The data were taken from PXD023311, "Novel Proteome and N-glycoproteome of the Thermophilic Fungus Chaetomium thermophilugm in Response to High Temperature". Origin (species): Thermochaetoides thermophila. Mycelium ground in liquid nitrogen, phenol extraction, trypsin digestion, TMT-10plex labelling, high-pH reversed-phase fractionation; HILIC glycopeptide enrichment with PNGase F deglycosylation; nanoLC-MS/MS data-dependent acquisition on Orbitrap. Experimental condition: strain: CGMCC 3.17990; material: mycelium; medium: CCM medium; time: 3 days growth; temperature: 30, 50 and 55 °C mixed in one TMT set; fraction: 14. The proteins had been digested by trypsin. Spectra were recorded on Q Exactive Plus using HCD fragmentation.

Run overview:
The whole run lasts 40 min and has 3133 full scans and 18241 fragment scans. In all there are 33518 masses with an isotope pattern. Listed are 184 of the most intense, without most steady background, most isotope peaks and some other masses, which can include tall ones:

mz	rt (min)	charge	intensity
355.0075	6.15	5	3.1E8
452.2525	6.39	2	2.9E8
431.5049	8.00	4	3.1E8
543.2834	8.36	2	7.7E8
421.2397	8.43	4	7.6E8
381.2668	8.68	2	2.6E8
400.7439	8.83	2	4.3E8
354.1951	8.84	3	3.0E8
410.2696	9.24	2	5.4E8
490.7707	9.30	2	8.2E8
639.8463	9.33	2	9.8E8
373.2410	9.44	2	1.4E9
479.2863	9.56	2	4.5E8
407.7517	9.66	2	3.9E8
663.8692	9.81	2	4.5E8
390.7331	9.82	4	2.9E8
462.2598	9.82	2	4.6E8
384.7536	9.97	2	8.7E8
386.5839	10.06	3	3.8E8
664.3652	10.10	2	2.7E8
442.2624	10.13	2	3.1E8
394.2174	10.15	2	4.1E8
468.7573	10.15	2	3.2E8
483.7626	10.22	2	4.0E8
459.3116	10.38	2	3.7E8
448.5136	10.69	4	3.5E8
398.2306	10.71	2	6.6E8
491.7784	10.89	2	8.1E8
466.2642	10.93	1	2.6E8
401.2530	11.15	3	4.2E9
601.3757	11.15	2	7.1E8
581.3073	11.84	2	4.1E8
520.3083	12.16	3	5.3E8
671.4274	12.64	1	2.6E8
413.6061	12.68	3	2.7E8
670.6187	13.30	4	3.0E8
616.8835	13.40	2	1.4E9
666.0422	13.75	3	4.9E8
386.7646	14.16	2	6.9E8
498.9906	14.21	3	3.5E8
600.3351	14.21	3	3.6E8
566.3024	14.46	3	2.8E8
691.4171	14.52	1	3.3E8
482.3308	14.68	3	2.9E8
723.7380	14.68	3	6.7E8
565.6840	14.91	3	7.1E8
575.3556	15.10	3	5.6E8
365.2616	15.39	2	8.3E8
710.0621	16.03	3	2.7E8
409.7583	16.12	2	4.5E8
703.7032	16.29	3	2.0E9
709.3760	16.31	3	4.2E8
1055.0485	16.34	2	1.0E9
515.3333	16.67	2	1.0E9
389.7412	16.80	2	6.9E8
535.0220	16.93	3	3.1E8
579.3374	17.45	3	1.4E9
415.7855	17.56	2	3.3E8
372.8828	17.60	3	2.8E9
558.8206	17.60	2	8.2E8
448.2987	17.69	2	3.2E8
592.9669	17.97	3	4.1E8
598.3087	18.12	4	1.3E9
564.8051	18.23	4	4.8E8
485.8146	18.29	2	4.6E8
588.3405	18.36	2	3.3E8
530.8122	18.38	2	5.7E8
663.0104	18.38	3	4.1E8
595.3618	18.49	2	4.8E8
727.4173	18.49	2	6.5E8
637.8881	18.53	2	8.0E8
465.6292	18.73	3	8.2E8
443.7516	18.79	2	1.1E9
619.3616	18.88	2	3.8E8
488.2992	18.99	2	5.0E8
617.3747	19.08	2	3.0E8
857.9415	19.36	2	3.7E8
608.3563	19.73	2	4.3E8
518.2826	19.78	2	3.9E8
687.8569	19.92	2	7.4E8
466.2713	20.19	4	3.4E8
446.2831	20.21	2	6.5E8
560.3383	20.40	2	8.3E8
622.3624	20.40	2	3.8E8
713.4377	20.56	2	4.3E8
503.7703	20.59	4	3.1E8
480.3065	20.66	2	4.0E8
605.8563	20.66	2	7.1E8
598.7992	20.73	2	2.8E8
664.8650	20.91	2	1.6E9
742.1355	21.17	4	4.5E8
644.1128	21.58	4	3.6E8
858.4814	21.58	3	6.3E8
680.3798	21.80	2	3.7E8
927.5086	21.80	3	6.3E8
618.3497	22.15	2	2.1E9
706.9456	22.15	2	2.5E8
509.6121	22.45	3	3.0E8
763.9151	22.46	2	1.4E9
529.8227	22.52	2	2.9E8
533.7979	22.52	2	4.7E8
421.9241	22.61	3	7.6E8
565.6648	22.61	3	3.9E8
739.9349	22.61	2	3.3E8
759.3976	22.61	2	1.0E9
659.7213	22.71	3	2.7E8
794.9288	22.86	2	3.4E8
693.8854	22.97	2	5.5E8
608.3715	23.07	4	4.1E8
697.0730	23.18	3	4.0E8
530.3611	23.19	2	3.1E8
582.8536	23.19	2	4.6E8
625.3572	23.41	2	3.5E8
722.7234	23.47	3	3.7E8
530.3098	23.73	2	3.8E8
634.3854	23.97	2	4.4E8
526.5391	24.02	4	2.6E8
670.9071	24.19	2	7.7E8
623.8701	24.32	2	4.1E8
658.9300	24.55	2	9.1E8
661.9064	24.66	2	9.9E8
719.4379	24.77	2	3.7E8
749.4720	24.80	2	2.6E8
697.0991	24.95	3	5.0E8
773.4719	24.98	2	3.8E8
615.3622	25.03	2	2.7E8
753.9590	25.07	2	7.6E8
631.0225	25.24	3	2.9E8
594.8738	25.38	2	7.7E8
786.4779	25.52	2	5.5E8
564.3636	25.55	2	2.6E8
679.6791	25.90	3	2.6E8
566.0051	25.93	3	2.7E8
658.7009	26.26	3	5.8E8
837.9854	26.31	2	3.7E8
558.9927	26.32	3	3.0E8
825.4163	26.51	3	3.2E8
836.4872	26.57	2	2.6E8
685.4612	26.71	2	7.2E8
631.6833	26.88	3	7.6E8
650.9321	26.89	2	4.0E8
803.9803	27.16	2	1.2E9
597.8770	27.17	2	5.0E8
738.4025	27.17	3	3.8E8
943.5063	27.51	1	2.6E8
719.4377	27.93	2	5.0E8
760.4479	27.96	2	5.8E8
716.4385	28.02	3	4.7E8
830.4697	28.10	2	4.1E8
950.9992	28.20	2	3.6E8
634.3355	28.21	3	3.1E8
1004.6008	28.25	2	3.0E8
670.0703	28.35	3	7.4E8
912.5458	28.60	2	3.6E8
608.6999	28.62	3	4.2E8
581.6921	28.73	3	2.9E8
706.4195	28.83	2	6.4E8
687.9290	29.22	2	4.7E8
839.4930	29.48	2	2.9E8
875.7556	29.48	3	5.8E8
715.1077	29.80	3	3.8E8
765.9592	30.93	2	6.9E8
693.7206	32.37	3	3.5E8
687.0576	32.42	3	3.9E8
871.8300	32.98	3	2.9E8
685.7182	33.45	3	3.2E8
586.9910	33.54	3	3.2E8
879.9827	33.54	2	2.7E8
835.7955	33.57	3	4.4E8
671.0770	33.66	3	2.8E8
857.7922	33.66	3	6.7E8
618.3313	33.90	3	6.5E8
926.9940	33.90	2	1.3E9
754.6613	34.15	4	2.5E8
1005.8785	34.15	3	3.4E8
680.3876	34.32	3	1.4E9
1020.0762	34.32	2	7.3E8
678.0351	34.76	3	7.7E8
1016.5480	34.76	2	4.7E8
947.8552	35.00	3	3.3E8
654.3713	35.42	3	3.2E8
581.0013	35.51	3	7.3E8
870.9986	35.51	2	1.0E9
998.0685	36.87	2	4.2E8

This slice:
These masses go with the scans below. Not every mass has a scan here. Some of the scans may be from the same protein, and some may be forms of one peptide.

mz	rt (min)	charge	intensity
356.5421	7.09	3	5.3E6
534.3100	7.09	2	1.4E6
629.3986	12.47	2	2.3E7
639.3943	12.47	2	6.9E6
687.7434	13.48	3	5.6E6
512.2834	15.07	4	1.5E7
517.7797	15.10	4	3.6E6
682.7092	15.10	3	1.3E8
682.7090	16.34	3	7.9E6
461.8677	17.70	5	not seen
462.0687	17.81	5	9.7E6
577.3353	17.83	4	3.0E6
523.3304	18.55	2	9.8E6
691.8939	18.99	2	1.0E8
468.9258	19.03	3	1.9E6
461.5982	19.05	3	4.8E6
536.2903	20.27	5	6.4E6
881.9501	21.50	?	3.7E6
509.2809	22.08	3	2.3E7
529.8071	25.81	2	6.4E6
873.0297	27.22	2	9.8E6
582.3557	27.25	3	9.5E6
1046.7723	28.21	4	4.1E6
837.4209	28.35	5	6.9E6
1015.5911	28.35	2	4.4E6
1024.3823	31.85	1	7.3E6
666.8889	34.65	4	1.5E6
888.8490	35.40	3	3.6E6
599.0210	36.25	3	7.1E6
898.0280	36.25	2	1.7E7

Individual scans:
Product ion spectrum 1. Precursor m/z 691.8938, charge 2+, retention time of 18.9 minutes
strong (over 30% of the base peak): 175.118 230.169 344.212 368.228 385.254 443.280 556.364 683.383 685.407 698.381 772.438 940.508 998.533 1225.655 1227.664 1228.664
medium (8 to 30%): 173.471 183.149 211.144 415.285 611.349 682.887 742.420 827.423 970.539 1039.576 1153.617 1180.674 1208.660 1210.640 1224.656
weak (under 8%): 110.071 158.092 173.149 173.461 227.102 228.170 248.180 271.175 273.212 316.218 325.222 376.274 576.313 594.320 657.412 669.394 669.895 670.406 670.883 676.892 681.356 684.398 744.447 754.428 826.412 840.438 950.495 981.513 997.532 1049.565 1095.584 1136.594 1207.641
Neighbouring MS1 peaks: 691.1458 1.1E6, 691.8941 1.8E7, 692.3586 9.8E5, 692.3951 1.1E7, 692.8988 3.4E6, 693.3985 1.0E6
Call: (+229.16)-NVLESPEPLR
Confidence in the match: firm, 99%
Protein: Putative golgi vesicle protein (CTHT_0032960, G0S5H3, Chaetomium thermophilum)
Matched peaks: 175.118 y1, 385.254 y3, 611.349 y5, 698.381 y6, 827.423 y7, 940.508 y8, 1039.576 y9, 344.212 b1, 443.280 b2, 556.364 b3, 685.407 b4, 772.438 b5, 998.533 b7, 1095.584 b8, 1208.660 b9, 158.092 y1-NH3, 271.175 y2-NH3, 368.228 y3-NH3, 594.320 y5-NH3, 681.356 y6-NH3, 754.428 b5-H2O, 981.513 b7-NH3, 316.218 a1, 415.285 a2, 657.412 a4, 744.447 a5, 970.539 a7, 1180.674 a9, 682.887 p-H2O++, 683.383 p-NH3++, 183.149 int. PL-CO, 211.144 int. PL, 227.102 int. PE, 230.169 whole tag

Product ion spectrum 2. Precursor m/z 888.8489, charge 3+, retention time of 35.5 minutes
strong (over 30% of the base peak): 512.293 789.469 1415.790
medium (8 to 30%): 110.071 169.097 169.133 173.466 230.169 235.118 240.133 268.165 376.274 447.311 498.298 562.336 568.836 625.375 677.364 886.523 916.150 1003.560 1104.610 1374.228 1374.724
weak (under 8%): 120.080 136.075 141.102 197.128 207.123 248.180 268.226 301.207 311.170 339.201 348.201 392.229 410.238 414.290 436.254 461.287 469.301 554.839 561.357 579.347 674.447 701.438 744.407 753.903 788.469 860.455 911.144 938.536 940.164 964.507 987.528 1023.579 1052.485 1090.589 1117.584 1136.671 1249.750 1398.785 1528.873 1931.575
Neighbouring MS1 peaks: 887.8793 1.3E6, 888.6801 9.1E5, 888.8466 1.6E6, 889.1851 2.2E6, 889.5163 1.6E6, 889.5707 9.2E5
Call: (+229.16)-AIFLDPHLLPTLTNVLN(+0.98)DAK(+229.16)
Confidence in the match: firm, 99%
Protein: AMP-dependent synthetase/ligase domain-containing protein (CTHT_0030170, G0S3P9, Chaetomium thermophilum)
Matched peaks: 376.274 y1, 447.311 y2, 562.336 y3, 677.364 y4, 1003.560 y7, 1104.610 y8, 1415.790 y11, 1528.873 y12, 938.536 y15++, 301.207 b1, 414.290 b2, 561.357 b3, 674.447 b4, 789.469 b5, 886.523 b6, 1023.579 b7, 512.293 b7++, 1136.671 b8, 568.836 b8++, 1249.750 b9, 625.375 b9++, 436.254 y6-H2O++, 207.123 int. PH-CO, 235.118 int. PH, 348.201 int. PHL, 461.287 int. PHLL, 110.071 immonium H, 120.080 immonium F, 230.169 whole tag

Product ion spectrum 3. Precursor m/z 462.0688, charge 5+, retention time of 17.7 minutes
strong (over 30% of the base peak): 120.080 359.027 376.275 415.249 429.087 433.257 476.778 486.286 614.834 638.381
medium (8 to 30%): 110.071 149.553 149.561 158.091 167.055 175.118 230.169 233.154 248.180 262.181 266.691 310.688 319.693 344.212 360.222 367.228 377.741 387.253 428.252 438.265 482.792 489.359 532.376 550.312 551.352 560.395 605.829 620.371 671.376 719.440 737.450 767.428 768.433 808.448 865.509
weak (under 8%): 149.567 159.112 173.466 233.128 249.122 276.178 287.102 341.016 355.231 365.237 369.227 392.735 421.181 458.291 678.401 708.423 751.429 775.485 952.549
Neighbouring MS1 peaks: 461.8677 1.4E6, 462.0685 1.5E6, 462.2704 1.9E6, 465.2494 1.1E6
Call: (+229.16)-HAISVQVIEFPAHDK(+229.16)R as its M+1 isotope
Confidence in the match: firm, 99%
Protein: Carbamoyl phosphate synthase arginine-specific large chain, mitochondrial (CTHT_0009410, G0S0B3, Chaetomium thermophilum)
Matched peaks: 175.118 y1, 532.376 y2, 266.691 y2++, 392.735 y4++, 428.252 y5++, 952.549 y6, 476.778 y6++, 550.312 y7++, 614.834 y8++, 671.376 y9++, 367.228 b1, 438.265 b2, 551.352 b3, 276.178 b3++, 638.381 b4, 319.693 b4++, 737.450 b5, 369.227 b5++, 865.509 b6, 433.257 b6++, 482.792 b7++, 158.091 y1-NH3, 767.428 y4-NH3, 605.829 y8-H2O++, 620.371 b4-H2O, 310.688 b4-H2O++, 719.440 b5-H2O, 360.222 b5-H2O++, 421.181 int. PAHD, 110.071 immonium H, 120.080 immonium F, 230.169 whole tag, 768.433 y4-NH3 isotope

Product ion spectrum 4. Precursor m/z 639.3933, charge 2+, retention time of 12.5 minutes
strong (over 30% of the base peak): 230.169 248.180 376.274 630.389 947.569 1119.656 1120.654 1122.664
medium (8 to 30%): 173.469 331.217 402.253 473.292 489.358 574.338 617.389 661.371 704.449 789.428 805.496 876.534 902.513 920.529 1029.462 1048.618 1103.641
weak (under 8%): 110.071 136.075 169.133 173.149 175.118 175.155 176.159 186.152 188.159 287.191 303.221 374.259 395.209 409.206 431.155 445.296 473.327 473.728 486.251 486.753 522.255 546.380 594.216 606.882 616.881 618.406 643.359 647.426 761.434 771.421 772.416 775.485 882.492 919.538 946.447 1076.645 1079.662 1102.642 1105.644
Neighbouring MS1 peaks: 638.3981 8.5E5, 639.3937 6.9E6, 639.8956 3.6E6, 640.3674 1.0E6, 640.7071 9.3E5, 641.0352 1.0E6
Call: (+229.16)-TAATSQLK(+229.16)
Confidence in the match: firm, 99%
Protein: Polynucleotide 5'-hydroxyl-kinase GRC3 (CLP1, G0S6Z7, Chaetomium thermophilum)
Matched peaks: 376.274 y1, 489.358 y2, 704.449 y4, 805.496 y5, 876.534 y6, 947.569 y7, 331.217 b1, 402.253 b2, 473.292 b3, 574.338 b4, 661.371 b5, 789.428 b6, 902.513 b7, 643.359 b5-H2O, 771.421 b6-H2O, 303.221 a1, 374.259 a2, 445.296 a3, 761.434 a6, 630.389 p-H2O++, 230.169 whole tag

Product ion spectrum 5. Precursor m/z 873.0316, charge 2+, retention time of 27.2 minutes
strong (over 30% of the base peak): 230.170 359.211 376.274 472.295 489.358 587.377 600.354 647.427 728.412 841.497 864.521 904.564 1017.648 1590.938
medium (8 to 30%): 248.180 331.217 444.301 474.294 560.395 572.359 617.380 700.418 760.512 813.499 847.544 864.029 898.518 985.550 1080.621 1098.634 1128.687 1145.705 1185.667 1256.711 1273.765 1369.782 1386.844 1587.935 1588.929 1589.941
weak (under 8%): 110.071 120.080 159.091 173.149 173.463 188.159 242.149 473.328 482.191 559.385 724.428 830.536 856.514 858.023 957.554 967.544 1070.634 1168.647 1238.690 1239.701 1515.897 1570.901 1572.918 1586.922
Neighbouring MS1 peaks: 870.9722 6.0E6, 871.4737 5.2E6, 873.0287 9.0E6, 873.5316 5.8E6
Call: (+229.16)-ELQQIGSLSALK(+229.16)
Confidence in the match: firm, 99%
Protein: Carbamoyl phosphate synthase arginine-specific large chain, mitochondrial (CTHT_0009410, G0S0B3, Chaetomium thermophilum)
Matched peaks: 376.274 y1, 489.358 y2, 560.395 y3, 647.427 y4, 760.512 y5, 847.544 y6, 904.564 y7, 1017.648 y8, 1145.705 y9, 1273.765 y10, 1386.844 y11, 359.211 b1, 472.295 b2, 600.354 b3, 728.412 b4, 841.497 b5, 898.518 b6, 985.550 b7, 1098.634 b8, 1185.667 b9, 1256.711 b10, 1369.782 b11, 1128.687 y9-NH3, 967.544 b7-H2O, 1080.621 b8-H2O, 1168.647 b9-NH3, 1238.690 b10-H2O, 331.217 a1, 444.301 a2, 572.359 a3, 700.418 a4, 813.499 a5, 957.554 a7, 1070.634 a8, 864.029 p-H2O++, 864.521 p-NH3++, 242.149 int. LQ, 230.170 whole tag, 1239.701 b10-H2O isotope

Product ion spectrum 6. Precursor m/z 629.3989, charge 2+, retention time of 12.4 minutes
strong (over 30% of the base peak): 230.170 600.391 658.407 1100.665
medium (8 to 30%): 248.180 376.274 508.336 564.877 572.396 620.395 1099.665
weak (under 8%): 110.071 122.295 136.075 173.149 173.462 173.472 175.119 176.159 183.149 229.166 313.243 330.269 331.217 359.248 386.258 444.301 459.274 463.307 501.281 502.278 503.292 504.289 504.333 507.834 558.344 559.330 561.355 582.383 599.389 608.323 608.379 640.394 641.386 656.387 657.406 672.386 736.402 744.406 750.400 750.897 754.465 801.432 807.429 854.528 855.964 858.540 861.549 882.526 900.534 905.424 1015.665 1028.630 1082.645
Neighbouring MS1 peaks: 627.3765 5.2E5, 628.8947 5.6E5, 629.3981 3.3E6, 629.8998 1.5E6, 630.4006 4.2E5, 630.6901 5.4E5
Call: (+42.01)-SIK(+229.16)PGQK(+229.16)
Confidence in the match: firm, 99%
Protein: Acylglycerone-phosphate reductase-like protein (CTHT_0037250, G0S7W7, Chaetomium thermophilum)
Matched peaks: 376.274 y1, 504.333 y2, 561.355 y3, 658.407 y4, 1015.665 y5, 508.336 y5++, 564.877 y6++, 600.391 b3, 754.465 b5, 882.526 b6, 359.248 y1-NH3, 640.394 y4-H2O, 641.386 y4-NH3, 582.383 b3-H2O, 572.396 a3, 854.528 a6, 620.395 p-H2O++, 230.170 whole tag

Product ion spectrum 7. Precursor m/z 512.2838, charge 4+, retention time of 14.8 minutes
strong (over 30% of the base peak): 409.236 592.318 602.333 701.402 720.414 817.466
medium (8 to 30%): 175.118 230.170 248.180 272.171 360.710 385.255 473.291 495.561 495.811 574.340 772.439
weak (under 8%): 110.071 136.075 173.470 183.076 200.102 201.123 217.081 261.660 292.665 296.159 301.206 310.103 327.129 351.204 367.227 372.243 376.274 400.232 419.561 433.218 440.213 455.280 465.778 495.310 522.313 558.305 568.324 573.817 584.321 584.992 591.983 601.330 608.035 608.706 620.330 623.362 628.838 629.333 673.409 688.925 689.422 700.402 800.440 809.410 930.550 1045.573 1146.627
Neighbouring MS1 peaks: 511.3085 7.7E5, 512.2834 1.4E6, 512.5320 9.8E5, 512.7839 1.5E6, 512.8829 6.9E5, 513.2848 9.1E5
Call: (+229.16)-AATEVAQTDLPPTHPIR
Confidence in the match: firm, 98%
Protein: Putative 14-3-3 protein (CTHT_0054410, G0SBQ5, Chaetomium thermophilum)
Matched peaks: 175.118 y1, 385.255 y3, 522.313 y4, 261.660 y4++, 623.362 y5, 720.414 y6, 360.710 y6++, 817.466 y7, 409.236 y7++, 930.550 y8, 465.778 y8++, 1045.573 y9, 1146.627 y10, 573.817 y10++, 301.206 b1, 372.243 b2, 473.291 b3, 602.333 b4, 701.402 b5, 772.439 b6, 800.440 y7-NH3, 400.232 y7-H2O++, 628.838 y11-H2O++, 629.333 y11-NH3++, 455.280 b3-H2O, 584.321 b4-H2O, 574.340 a4, 673.409 a5, 200.102 int. AQ, 217.081 int. TD, 296.159 int. PPT, 433.218 int. PPTH, 110.071 immonium H, 230.170 whole tag

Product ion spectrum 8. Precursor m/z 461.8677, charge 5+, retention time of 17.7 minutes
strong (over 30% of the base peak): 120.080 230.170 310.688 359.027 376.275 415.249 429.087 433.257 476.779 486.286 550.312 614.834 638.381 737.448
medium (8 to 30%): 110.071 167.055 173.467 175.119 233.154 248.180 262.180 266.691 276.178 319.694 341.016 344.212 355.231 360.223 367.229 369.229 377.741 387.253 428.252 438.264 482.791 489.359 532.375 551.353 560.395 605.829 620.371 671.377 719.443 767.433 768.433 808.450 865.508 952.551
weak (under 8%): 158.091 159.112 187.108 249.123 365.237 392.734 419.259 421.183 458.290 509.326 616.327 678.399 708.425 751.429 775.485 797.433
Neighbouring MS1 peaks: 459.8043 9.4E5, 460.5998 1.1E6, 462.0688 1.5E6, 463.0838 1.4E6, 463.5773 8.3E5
Call: (+229.16)-HAISVQVIEFPAHDK(+229.16)R
Confidence in the match: firm, 99%
Protein: Carbamoyl phosphate synthase arginine-specific large chain, mitochondrial (CTHT_0009410, G0S0B3, Chaetomium thermophilum)
Matched peaks: 175.119 y1, 532.375 y2, 266.691 y2++, 392.734 y4++, 428.252 y5++, 952.551 y6, 476.779 y6++, 550.312 y7++, 614.834 y8++, 671.377 y9++, 367.229 b1, 438.264 b2, 551.353 b3, 276.178 b3++, 638.381 b4, 319.694 b4++, 737.448 b5, 369.229 b5++, 865.508 b6, 433.257 b6++, 482.791 b7++, 158.091 y1-NH3, 767.433 y4-NH3, 605.829 y8-H2O++, 620.371 b4-H2O, 310.688 b4-H2O++, 719.443 b5-H2O, 360.223 b5-H2O++, 159.112 int. SV-CO, 187.108 int. SV, 421.183 int. PAHD, 110.071 immonium H, 120.080 immonium F, 230.170 whole tag

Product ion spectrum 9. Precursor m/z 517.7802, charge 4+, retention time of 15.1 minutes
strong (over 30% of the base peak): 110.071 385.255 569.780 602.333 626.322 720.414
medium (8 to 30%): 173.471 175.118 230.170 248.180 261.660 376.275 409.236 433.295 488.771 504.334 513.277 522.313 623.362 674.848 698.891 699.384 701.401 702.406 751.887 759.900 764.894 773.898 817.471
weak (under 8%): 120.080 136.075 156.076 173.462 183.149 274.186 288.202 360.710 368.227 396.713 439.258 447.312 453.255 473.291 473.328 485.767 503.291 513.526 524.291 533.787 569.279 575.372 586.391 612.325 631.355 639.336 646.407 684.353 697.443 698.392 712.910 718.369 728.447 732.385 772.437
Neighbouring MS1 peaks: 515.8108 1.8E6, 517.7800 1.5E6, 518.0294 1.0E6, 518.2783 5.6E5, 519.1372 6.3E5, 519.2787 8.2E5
Compared with scan 7, the neutral mass is about 21.99 Da heavier. Shared peaks include scan 7's y3, y4, y4++, y5, y6, y6++, y7 and y7++.
Call: (+229.16)-AATEVAQTDLPPTHPIR, carrying a sodium ion in place of a proton (+21.982 Da) at an undetermined site
Confidence in the match: good, 90%
Protein: Putative 14-3-3 protein (CTHT_0054410, G0SBQ5, Chaetomium thermophilum)
Matched peaks: 175.118 y1, 288.202 y2, 385.255 y3, 522.313 y4, 261.660 y4++, 623.362 y5, 720.414 y6, 360.710 y6++, 817.471 y7, 409.236 y7++, 684.353 y12++, 473.291 b3, 602.333 b4, 701.401 b5, 772.437 b6, 368.227 y3-NH3, 702.406 y6-H2O, 513.277 p-H2O++++, 513.526 p-NH3++++, 110.071 immonium H, 230.170 whole tag

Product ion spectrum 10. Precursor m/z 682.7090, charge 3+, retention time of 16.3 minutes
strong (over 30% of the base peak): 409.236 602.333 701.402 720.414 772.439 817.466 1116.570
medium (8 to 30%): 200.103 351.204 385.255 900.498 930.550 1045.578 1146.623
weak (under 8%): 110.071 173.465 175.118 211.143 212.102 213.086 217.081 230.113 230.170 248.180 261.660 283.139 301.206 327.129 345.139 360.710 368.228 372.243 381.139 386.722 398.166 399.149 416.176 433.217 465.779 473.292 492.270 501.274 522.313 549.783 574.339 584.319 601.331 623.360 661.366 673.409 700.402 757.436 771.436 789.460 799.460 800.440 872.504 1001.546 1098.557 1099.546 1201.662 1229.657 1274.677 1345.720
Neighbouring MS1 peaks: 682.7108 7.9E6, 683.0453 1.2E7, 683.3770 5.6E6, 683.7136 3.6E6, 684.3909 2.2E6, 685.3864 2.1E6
Same neutral mass as scan 7, in a different charge state. Recurring here: that scan's y6, y6++, y7, y7++, y8, y8++, y9 and y10.
Call: (+229.16)-AATEVAQTDLPPTHPIR
Confidence in the match: firm, 99%
Protein: Putative 14-3-3 protein (CTHT_0054410, G0SBQ5, Chaetomium thermophilum)
Matched peaks: 175.118 y1, 385.255 y3, 522.313 y4, 261.660 y4++, 623.360 y5, 720.414 y6, 360.710 y6++, 817.466 y7, 409.236 y7++, 930.550 y8, 465.779 y8++, 1045.578 y9, 1146.623 y10, 1274.677 y11, 1345.720 y12, 301.206 b1, 372.243 b2, 473.292 b3, 602.333 b4, 701.402 b5, 772.439 b6, 900.498 b7, 1001.546 b8, 1116.570 b9, 1229.657 b10, 368.228 y3-NH3, 799.460 y7-H2O, 800.440 y7-NH3, 584.319 b4-H2O, 1098.557 b9-H2O, 1099.546 b9-NH3, 574.339 a4, 673.409 a5, 872.504 a7, 1201.662 a10, 200.103 int. AQ, 211.143 int. LP, 212.102 int. QT-H2O, 217.081 int. TD, 230.113 int. QT, 327.129 int. QTD-H2O, 345.139 int. QTD, 416.176 int. AQTD, 433.217 int. PPTH, 110.071 immonium H, 230.170 whole tag

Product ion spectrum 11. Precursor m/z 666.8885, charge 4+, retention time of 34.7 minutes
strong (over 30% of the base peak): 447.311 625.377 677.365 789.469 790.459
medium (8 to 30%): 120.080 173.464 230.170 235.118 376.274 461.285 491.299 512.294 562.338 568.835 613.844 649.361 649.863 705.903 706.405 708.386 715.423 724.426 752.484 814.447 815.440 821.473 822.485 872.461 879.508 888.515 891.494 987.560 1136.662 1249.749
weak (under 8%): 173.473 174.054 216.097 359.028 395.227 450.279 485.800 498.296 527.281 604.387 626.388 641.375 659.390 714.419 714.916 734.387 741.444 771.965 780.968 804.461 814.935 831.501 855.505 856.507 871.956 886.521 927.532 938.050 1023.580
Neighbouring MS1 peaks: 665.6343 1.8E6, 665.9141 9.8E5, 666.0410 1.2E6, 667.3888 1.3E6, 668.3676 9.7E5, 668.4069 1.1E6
The same neutral mass as scan 2, in a different charge state. Recurring here: that scan's b8, b8++, b9, b9++, y1, y2, y3 and y4.
Call: (+229.16)-AIFLDPHLLPTLTNVLN(+0.98)DAK(+229.16)
Confidence in the match: firm, 99%
Protein: AMP-dependent synthetase/ligase domain-containing protein (CTHT_0030170, G0S3P9, Chaetomium thermophilum)
Matched peaks: 376.274 y1, 447.311 y2, 562.338 y3, 677.365 y4, 789.469 b5, 886.521 b6, 1023.580 b7, 512.294 b7++, 1136.662 b8, 568.835 b8++, 1249.749 b9, 625.377 b9++, 724.426 b11++, 780.968 b12++, 831.501 b13++, 888.515 b14++, 938.050 b15++, 715.423 b11-H2O++, 771.965 b12-H2O++, 822.485 b13-H2O++, 879.508 b14-H2O++, 216.097 int. TN, 235.118 int. PH, 461.285 int. PHLL, 527.281 int. PTLTN, 659.390 int. PHLLPT, 120.080 immonium F, 230.170 whole tag

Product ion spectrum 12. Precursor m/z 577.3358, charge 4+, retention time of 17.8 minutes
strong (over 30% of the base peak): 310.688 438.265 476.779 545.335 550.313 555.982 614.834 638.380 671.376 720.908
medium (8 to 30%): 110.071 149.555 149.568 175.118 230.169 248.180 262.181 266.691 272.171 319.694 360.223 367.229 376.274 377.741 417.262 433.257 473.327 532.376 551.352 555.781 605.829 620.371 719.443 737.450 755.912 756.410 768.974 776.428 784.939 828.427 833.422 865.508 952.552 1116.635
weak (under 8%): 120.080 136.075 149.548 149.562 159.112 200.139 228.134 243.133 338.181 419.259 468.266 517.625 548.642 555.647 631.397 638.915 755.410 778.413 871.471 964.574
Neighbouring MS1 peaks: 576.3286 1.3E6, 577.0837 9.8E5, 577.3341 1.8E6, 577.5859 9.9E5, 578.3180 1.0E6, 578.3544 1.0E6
Call: (+229.16)-HAISVQVIEFPAHDK(+229.16)R as its M+1 isotope
Confidence in the match: firm, 99%
Protein: Carbamoyl phosphate synthase arginine-specific large chain, mitochondrial (CTHT_0009410, G0S0B3, Chaetomium thermophilum)
Matched peaks: 175.118 y1, 532.376 y2, 266.691 y2++, 952.552 y6, 476.779 y6++, 550.313 y7++, 614.834 y8++, 671.376 y9++, 720.908 y10++, 784.939 y11++, 367.229 b1, 438.265 b2, 551.352 b3, 638.380 b4, 319.694 b4++, 737.450 b5, 865.508 b6, 433.257 b6++, 964.574 b7, 468.266 y6-NH3++, 605.829 y8-H2O++, 776.428 y11-NH3++, 620.371 b4-H2O, 310.688 b4-H2O++, 719.443 b5-H2O, 360.223 b5-H2O++, 200.139 int. VQ-CO, 228.134 int. VQ, 243.133 int. IE, 110.071 immonium H, 120.080 immonium F, 230.169 whole tag

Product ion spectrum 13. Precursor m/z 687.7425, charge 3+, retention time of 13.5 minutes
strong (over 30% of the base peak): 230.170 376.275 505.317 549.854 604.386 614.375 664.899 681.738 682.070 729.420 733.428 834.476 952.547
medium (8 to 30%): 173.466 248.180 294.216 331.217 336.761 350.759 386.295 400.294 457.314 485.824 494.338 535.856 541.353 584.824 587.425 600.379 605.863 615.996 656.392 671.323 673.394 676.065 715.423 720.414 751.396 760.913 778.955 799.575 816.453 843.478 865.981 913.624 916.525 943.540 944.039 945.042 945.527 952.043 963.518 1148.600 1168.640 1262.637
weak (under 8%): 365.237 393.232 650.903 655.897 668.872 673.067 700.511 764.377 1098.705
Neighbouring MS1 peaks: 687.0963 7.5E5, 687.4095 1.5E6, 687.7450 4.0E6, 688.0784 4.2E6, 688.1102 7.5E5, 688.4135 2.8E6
Call: (+229.16)-K(+229.16)IVNGQETEVEK(+229.16)
Confidence in the match: firm, 99%
Protein: AMP-dependent synthetase/ligase domain-containing protein (CTHT_0030170, G0S3P9, Chaetomium thermophilum)
Matched peaks: 376.275 y1, 505.317 y2, 604.386 y3, 733.428 y4, 834.476 y5, 963.518 y6, 1148.600 y8, 1262.637 y9, 587.425 b1, 294.216 b1++, 700.511 b2, 350.759 b2++, 799.575 b3, 400.294 b3++, 913.624 b4, 457.314 b4++, 485.824 b5++, 1098.705 b6, 549.854 b6++, 614.375 b7++, 664.899 b8++, 729.420 b9++, 778.955 b10++, 843.478 b11++, 715.423 y4-H2O, 605.863 b7-NH3++, 655.897 b8-H2O++, 656.392 b8-NH3++, 720.414 b9-H2O++, 681.738 p-H2O+++, 682.070 p-NH3+++, 230.170 whole tag

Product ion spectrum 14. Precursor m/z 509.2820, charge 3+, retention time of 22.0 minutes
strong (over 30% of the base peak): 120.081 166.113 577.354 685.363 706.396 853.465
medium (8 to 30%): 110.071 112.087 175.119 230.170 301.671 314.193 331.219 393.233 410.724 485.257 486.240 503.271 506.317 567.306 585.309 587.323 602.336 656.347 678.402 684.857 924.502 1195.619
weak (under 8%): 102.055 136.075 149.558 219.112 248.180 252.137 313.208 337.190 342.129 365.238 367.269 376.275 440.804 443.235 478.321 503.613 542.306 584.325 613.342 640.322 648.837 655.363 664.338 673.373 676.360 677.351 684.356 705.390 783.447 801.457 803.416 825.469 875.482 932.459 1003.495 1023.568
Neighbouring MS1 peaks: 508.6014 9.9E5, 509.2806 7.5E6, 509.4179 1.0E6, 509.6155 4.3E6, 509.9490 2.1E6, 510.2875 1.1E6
Call: (+229.16)-YLAEFAVGDRR
Confidence in the match: firm, 99%
Protein: Putative 14-3-3 protein (CTHT_0054410, G0SBQ5, Chaetomium thermophilum)
Matched peaks: 175.119 y1, 331.219 y2, 166.113 y2++, 503.271 y4, 252.137 y4++, 602.336 y5, 301.671 y5++, 673.373 y6, 337.190 y6++, 410.724 y7++, 567.306 y10++, 393.233 b1, 506.317 b2, 577.354 b3, 706.396 b4, 853.465 b5, 924.502 b6, 1023.568 b7, 1195.619 b9, 676.360 b10++, 313.208 y2-H2O, 314.193 y2-NH3, 485.257 y4-H2O, 486.240 y4-NH3, 584.325 y5-H2O, 585.309 y5-NH3, 655.363 y6-H2O, 656.347 y6-NH3, 803.416 y7-NH3, 932.459 y8-NH3, 1003.495 y9-NH3, 365.238 a1, 478.321 a2, 678.402 a4, 825.469 a5, 219.112 int. FA, 102.055 immonium E, 112.087 immonium R-NH3, 120.081 immonium F, 136.075 immonium Y, 230.170 whole tag

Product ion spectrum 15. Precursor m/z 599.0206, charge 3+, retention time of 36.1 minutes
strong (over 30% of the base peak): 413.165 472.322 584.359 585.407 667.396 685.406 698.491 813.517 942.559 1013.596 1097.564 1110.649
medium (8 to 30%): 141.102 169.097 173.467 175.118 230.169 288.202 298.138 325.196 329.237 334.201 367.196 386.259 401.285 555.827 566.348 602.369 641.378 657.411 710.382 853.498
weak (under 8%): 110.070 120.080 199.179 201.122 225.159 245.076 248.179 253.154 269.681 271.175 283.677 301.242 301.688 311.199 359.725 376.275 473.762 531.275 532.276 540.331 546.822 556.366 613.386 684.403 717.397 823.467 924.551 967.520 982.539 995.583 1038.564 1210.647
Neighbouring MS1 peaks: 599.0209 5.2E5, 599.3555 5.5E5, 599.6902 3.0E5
Call: (+229.16)-VGPTTPAEDLLALLR
Confidence in the match: firm, 99%
Protein: Phospho-2-dehydro-3-deoxyheptonate aldolase (CTHT_0058840, G0SCY7, Chaetomium thermophilum)
Matched peaks: 175.118 y1, 288.202 y2, 401.285 y3, 472.322 y4, 585.407 y5, 698.491 y6, 813.517 y7, 942.559 y8, 1013.596 y9, 1110.649 y10, 555.827 y10++, 329.237 b1, 386.259 b2, 584.359 b4, 685.406 b5, 853.498 b7, 982.539 b8, 1097.564 b9, 1210.647 b10, 271.175 y2-NH3, 924.551 y8-H2O, 995.583 y9-H2O, 546.822 y10-H2O++, 566.348 b4-H2O, 667.396 b5-H2O, 301.242 a1, 556.366 a4, 657.411 a5, 141.102 int. PA-CO, 169.097 int. PA, 245.076 int. ED, 298.138 int. PAE, 413.165 int. PAED, 230.169 whole tag
Likely also present: (+229.16)-WFFISGAAA (2+), giving 710.382 b3, 823.467 b4, 967.520 b6, 1038.564 b7

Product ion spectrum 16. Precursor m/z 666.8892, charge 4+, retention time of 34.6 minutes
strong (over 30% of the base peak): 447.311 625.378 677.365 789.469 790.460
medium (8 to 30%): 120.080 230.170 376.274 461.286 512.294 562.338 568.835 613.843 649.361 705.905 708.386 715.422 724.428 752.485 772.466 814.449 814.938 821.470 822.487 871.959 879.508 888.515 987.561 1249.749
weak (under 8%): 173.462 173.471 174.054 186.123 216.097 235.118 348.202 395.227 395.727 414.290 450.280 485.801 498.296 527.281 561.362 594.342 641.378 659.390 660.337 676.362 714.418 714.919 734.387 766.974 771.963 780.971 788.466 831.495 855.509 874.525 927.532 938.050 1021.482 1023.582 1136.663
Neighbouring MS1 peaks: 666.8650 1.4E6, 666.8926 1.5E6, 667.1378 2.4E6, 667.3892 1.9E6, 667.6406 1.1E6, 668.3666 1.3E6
Same precursor as scan 11 and at about the same time. Shared peaks include that scan's b12++, b13++, b14++, b15++, y1, y2, y3 and y4.
Call: (+229.16)-AIFLDPHLLPTLTNVLN(+0.98)DAK(+229.16)
Confidence in the match: firm, 99%
Protein: AMP-dependent synthetase/ligase domain-containing protein (CTHT_0030170, G0S3P9, Chaetomium thermophilum)
Matched peaks: 376.274 y1, 447.311 y2, 562.338 y3, 677.365 y4, 395.727 y5++, 414.290 b2, 561.362 b3, 789.469 b5, 1023.582 b7, 512.294 b7++, 1136.663 b8, 568.835 b8++, 1249.749 b9, 625.378 b9++, 724.428 b11++, 780.971 b12++, 831.495 b13++, 888.515 b14++, 938.050 b15++, 660.337 y4-NH3, 715.422 b11-H2O++, 771.963 b12-H2O++, 822.487 b13-H2O++, 879.508 b14-H2O++, 216.097 int. TN, 235.118 int. PH, 348.202 int. PHL, 461.286 int. PHLL, 527.281 int. PTLTN, 659.390 int. PHLLPT, 120.080 immonium F, 230.170 whole tag, 772.466 b12-H2O++ isotope

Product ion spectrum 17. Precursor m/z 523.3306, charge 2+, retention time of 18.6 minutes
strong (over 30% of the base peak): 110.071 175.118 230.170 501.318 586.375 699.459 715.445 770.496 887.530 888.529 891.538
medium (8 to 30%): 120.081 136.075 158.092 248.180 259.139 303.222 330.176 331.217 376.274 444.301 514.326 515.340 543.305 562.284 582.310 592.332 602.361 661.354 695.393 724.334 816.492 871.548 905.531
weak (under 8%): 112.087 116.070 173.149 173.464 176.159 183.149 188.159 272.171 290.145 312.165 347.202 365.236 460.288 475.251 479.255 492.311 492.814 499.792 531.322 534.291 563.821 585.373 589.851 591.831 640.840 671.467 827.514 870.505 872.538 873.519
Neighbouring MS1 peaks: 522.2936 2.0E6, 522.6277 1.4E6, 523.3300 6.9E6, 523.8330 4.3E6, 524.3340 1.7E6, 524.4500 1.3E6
Call: (+229.16)-TLAALATR
Confidence in the match: firm, 99%
Protein: Polynucleotide 5'-hydroxyl-kinase GRC3 (CLP1, G0S6Z7, Chaetomium thermophilum)
Matched peaks: 175.118 y1, 347.202 y3, 460.288 y4, 531.322 y5, 602.361 y6, 715.445 y7, 331.217 b1, 444.301 b2, 515.340 b3, 586.375 b4, 699.459 b5, 770.496 b6, 871.548 b7, 158.092 y1-NH3, 259.139 y2-NH3, 330.176 y3-NH3, 303.222 a1, 671.467 a5, 514.326 p-H2O++, 112.087 immonium R-NH3, 230.170 whole tag

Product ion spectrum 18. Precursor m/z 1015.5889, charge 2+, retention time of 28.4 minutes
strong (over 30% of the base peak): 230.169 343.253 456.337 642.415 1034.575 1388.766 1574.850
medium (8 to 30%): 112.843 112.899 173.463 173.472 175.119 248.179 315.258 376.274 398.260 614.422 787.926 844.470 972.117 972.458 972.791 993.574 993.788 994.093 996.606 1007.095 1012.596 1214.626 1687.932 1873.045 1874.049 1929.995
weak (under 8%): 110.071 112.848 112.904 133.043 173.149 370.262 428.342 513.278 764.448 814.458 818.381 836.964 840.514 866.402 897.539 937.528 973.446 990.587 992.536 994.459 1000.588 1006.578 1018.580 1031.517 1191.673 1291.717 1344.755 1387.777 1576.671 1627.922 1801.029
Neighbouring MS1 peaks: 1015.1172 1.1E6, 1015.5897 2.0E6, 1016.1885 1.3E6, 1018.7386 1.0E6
Call: unknown

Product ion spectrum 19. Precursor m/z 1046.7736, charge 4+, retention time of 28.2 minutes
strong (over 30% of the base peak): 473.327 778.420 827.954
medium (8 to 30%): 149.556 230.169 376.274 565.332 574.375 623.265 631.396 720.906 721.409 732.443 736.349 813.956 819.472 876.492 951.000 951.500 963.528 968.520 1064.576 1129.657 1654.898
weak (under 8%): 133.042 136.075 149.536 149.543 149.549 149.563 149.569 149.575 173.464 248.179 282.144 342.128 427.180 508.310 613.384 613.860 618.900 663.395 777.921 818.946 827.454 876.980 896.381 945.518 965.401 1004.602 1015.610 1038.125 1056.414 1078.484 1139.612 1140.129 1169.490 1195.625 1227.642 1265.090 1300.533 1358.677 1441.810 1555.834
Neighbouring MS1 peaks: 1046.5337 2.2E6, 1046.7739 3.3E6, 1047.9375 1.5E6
Call: (+229.16)-K(+229.16)LGEENPVDDVPPSPEDLC(+57.02)C(+57.02)IMYTSGSTGTPK(+229.16) as its M+3 isotope
Confidence in the match: firm, 99%
Protein: AMP-dependent synthetase/ligase domain-containing protein (CTHT_0030170, G0S3P9, Chaetomium thermophilum)
Matched peaks: 376.274 y1, 473.327 y2, 574.375 y3, 631.396 y4, 732.443 y5, 819.472 y6, 876.492 y7, 963.528 y8, 1064.576 y9, 1227.642 y10, 1358.677 y11, 1015.610 b5, 508.310 b5++, 1129.657 b6, 565.332 b6++, 613.860 b7++, 663.395 b8++, 720.906 b9++, 1555.834 b10, 778.420 b10++, 1654.898 b11, 827.954 b11++, 968.520 b14++, 1195.625 b18++, 613.384 y4-H2O, 945.518 y8-H2O, 818.946 b11-H2O++, 282.144 int. PPS, 342.128 int. PED, 427.180 int. PVDD, 623.265 int. PPSPED, 133.042 immonium C(cam), 136.075 immonium Y, 230.169 whole tag, 721.409 b9++ isotope

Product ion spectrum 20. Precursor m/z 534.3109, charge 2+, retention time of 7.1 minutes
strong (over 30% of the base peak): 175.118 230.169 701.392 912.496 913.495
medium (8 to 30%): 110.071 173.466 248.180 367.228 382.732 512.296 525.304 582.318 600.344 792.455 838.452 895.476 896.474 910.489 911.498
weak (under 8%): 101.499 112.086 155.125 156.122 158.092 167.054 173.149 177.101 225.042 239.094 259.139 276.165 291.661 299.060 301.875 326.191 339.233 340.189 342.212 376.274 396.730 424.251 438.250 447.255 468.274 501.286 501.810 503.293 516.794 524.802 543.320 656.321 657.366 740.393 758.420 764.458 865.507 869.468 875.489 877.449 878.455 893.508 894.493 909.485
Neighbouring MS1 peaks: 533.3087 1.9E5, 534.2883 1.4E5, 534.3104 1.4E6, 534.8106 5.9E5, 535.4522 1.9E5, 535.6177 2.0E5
Call: (+229.16)-HTGGPLTR
Confidence in the match: firm, 99%
Protein: Putative metal ion transmembrane transporter protein (CTHT_0069480, G0SHC0, Chaetomium thermophilum)
Matched peaks: 175.118 y1, 276.165 y2, 543.320 y5, 600.344 y6, 701.392 y7, 367.228 b1, 468.274 b2, 582.318 b4, 291.661 b4++, 340.189 b5++, 792.455 b6, 396.730 b6++, 893.508 b7, 447.255 b7++, 158.092 y1-NH3, 259.139 y2-NH3, 875.489 b7-H2O, 438.250 b7-H2O++, 339.233 a1, 764.458 a6, 865.507 a7, 110.071 immonium H, 112.086 immonium R-NH3, 230.169 whole tag

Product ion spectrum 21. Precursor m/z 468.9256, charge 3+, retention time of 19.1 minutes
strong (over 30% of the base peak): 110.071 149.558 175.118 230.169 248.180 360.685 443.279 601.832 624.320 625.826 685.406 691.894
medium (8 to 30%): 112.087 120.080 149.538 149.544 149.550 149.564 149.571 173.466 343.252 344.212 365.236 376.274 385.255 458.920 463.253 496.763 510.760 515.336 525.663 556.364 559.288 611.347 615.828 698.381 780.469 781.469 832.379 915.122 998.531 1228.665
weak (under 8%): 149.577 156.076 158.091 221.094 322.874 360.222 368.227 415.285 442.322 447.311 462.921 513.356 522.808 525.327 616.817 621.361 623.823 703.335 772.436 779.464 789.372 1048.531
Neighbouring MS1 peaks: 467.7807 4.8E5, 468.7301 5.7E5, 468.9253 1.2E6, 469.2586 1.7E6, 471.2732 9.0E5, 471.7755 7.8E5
Against scan 1, the neutral mass is about 21.98 Da heavier. Recurring here: scan 1's b1, b2, b3, b4, b5, y1 and y3.
Call: (+229.16)-NVLESPEPLR and a sodium ion in place of a proton (+21.982 Da), position not fixed by the fragments
Confidence in the match: good, 90%
Protein: Putative golgi vesicle protein (CTHT_0032960, G0S5H3, Chaetomium thermophilum)
Matched peaks: 175.118 y1, 385.255 y3, 360.685 y6++, 344.212 b1, 443.279 b2, 556.364 b3, 685.406 b4, 772.436 b5, 158.091 y1-NH3, 368.227 y3-NH3, 703.335 y6-NH3, 832.379 y7-NH3, 415.285 a2, 462.921 p-H2O+++, 463.253 p-NH3+++, 112.087 immonium R-NH3, 230.169 whole tag

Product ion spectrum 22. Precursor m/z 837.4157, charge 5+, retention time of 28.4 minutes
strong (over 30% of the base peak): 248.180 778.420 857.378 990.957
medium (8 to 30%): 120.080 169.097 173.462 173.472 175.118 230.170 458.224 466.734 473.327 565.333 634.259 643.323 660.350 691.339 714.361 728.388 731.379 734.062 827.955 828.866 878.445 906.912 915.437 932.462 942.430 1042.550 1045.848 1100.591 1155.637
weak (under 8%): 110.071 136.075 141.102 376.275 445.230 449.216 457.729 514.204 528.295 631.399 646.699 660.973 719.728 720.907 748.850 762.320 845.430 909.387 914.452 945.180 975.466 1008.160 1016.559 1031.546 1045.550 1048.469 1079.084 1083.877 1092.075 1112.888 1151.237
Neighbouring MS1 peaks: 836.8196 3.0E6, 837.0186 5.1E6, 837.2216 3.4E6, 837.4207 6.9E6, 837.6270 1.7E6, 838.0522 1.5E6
Call: (+229.16)-K(+229.16)LGEENPVDDVPPSPEDLC(+57.02)C(+57.02)IMYTSGSTGTPK(+229.16) as its M+2 isotope
Confidence in the match: tentative, 60%
Other contenders: something else [tentative, 40%]
Protein: AMP-dependent synthetase/ligase domain-containing protein (CTHT_0030170, G0S3P9, Chaetomium thermophilum), if the peptide is right
Matched peaks: 376.275 y1, 473.327 y2, 631.399 y4, 565.333 b6++, 720.907 b9++, 778.420 b10++, 827.955 b11++, 136.075 immonium Y, 230.170 whole tag

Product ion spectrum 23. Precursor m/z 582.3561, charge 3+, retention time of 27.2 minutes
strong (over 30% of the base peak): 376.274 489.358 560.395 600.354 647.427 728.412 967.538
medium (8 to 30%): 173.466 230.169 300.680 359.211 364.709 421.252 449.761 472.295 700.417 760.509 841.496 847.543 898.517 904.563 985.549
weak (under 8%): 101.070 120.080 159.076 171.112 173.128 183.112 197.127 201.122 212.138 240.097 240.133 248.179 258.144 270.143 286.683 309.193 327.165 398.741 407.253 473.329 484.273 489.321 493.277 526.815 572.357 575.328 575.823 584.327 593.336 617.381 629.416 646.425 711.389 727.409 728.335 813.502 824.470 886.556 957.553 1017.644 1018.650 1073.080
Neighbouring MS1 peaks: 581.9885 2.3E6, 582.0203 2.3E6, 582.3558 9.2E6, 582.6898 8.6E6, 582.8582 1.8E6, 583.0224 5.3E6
Same neutral mass as scan 5, at another charge and at about the same time. Shared peaks include that scan's y1, y2, y3, y4, y5, y6, y7 and y8.
Call: (+229.16)-ELQQIGSLSALK(+229.16)
Confidence in the match: firm, 99%
Protein: Carbamoyl phosphate synthase arginine-specific large chain, mitochondrial (CTHT_0009410, G0S0B3, Chaetomium thermophilum)
Matched peaks: 376.274 y1, 489.358 y2, 560.395 y3, 647.427 y4, 760.509 y5, 847.543 y6, 904.563 y7, 1017.644 y8, 359.211 b1, 472.295 b2, 600.354 b3, 728.412 b4, 841.496 b5, 898.517 b6, 985.549 b7, 629.416 y4-H2O, 886.556 y7-H2O, 711.389 b4-NH3, 824.470 b5-NH3, 967.538 b7-H2O, 572.357 a3, 700.417 a4, 813.502 a5, 957.553 a7, 159.076 int. SA, 171.112 int. IG, 173.128 int. SL-CO, 183.112 int. SL-H2O, 201.122 int. SL, 240.133 int. IGS-H2O, 258.144 int. IGS, 101.070 immonium Q, 230.169 whole tag, 1018.650 y8 isotope

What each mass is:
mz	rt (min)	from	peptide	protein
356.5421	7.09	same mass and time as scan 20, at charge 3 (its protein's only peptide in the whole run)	(+229.16)-HTGGPLTR	Putative metal ion transmembrane transporter protein (G0SHC0) (rests on one peptide)
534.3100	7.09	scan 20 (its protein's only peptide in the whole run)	(+229.16)-HTGGPLTR	Putative metal ion transmembrane transporter protein (G0SHC0) (rests on one peptide)
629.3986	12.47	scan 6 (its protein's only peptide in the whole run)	(+42.01)-SIK(+229.16)PGQK(+229.16)	Acylglycerone-phosphate reductase-like protein (G0S7W7) (rests on one peptide)
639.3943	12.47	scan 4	(+229.16)-TAATSQLK(+229.16)	CLP1
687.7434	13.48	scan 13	(+229.16)-K(+229.16)IVNGQETEVEK(+229.16)	AMP-dependent synthetase/ligase domain-containing protein (G0S3P9)
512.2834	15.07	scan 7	(+229.16)-AATEVAQTDLPPTHPIR	Putative 14-3-3 protein (G0SBQ5)
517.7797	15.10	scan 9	(+229.16)-AATEVAQTDLPPTHPIR plus a sodium ion in place of a proton (+21.982 Da), site not determined	Putative 14-3-3 protein (G0SBQ5)
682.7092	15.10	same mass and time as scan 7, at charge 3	(+229.16)-AATEVAQTDLPPTHPIR	Putative 14-3-3 protein (G0SBQ5)
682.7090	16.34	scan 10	(+229.16)-AATEVAQTDLPPTHPIR	Putative 14-3-3 protein (G0SBQ5)
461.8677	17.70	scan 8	(+229.16)-HAISVQVIEFPAHDK(+229.16)R	Carbamoyl phosphate synthase arginine-specific large chain, mitochondrial (G0S0B3)
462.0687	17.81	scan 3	(+229.16)-HAISVQVIEFPAHDK(+229.16)R as its M+1 isotope	Carbamoyl phosphate synthase arginine-specific large chain, mitochondrial (G0S0B3)
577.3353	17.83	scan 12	(+229.16)-HAISVQVIEFPAHDK(+229.16)R as its M+1 isotope	Carbamoyl phosphate synthase arginine-specific large chain, mitochondrial (G0S0B3)
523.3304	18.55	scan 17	(+229.16)-TLAALATR	CLP1
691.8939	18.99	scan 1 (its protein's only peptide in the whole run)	(+229.16)-NVLESPEPLR	Putative golgi vesicle protein (G0S5H3) (rests on one peptide)
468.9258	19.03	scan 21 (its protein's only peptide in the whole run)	(+229.16)-NVLESPEPLR, carrying a sodium ion in place of a proton (+21.982 Da) at an undetermined site	Putative golgi vesicle protein (G0S5H3) (rests on one peptide)
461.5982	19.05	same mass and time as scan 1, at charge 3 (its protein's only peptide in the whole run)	(+229.16)-NVLESPEPLR	Putative golgi vesicle protein (G0S5H3) (rests on one peptide)
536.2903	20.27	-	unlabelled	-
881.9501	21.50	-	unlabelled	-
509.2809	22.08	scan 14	(+229.16)-YLAEFAVGDRR	Putative 14-3-3 protein (G0SBQ5)
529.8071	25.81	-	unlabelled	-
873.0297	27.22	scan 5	(+229.16)-ELQQIGSLSALK(+229.16)	Carbamoyl phosphate synthase arginine-specific large chain, mitochondrial (G0S0B3)
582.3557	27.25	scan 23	(+229.16)-ELQQIGSLSALK(+229.16)	Carbamoyl phosphate synthase arginine-specific large chain, mitochondrial (G0S0B3)
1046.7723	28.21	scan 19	(+229.16)-K(+229.16)LGEENPVDDVPPSPEDLC(+57.02)C(+57.02)IMYTSGSTGTPK(+229.16) as its M+3 isotope	AMP-dependent synthetase/ligase domain-containing protein (G0S3P9)
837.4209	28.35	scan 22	(+229.16)-K(+229.16)LGEENPVDDVPPSPEDLC(+57.02)C(+57.02)IMYTSGSTGTPK(+229.16) as its M+2 isotope (uncertain)	AMP-dependent synthetase/ligase domain-containing protein (G0S3P9), if the peptide is right
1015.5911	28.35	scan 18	unlabelled	-
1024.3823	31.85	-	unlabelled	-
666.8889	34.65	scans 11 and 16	(+229.16)-AIFLDPHLLPTLTNVLN(+0.98)DAK(+229.16)	AMP-dependent synthetase/ligase domain-containing protein (G0S3P9)
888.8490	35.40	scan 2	(+229.16)-AIFLDPHLLPTLTNVLN(+0.98)DAK(+229.16)	AMP-dependent synthetase/ligase domain-containing protein (G0S3P9)
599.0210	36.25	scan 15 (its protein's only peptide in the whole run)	(+229.16)-VGPTTPAEDLLALLR	Phospho-2-dehydro-3-deoxyheptonate aldolase (G0SCY7) (rests on one peptide)
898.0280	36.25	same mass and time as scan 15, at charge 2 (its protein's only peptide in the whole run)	(+229.16)-VGPTTPAEDLLALLR	Phospho-2-dehydro-3-deoxyheptonate aldolase (G0SCY7) (rests on one peptide)

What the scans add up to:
- Scans 2, 11, 13, 16 and 19: 3 peptides of AMP-dependent synthetase/ligase domain-containing protein (CTHT_0030170, G0S3P9, Chaetomium thermophilum). These scans cover residues 89-100, 187-206 and 244-275 of its 694 residues. Scan 22 may belong here too.
- Scans 3, 5, 8, 12 and 23: 2 peptides of Carbamoyl phosphate synthase arginine-specific large chain, mitochondrial (CTHT_0009410, G0S0B3, Chaetomium thermophilum). These scans cover residues 549-560 and 1216-1231 of its 1314 residues.
- Scans 4 and 17: 2 peptides of Polynucleotide 5'-hydroxyl-kinase GRC3 (CLP1, G0S6Z7, Chaetomium thermophilum). These scans cover residues 115-122 and 156-163 of its 430 residues.
- Scans 7, 9, 10 and 14: 2 peptides of Putative 14-3-3 protein (CTHT_0054410, G0SBQ5, Chaetomium thermophilum). These scans cover residues 109-119 and 132-148 of its 240 residues.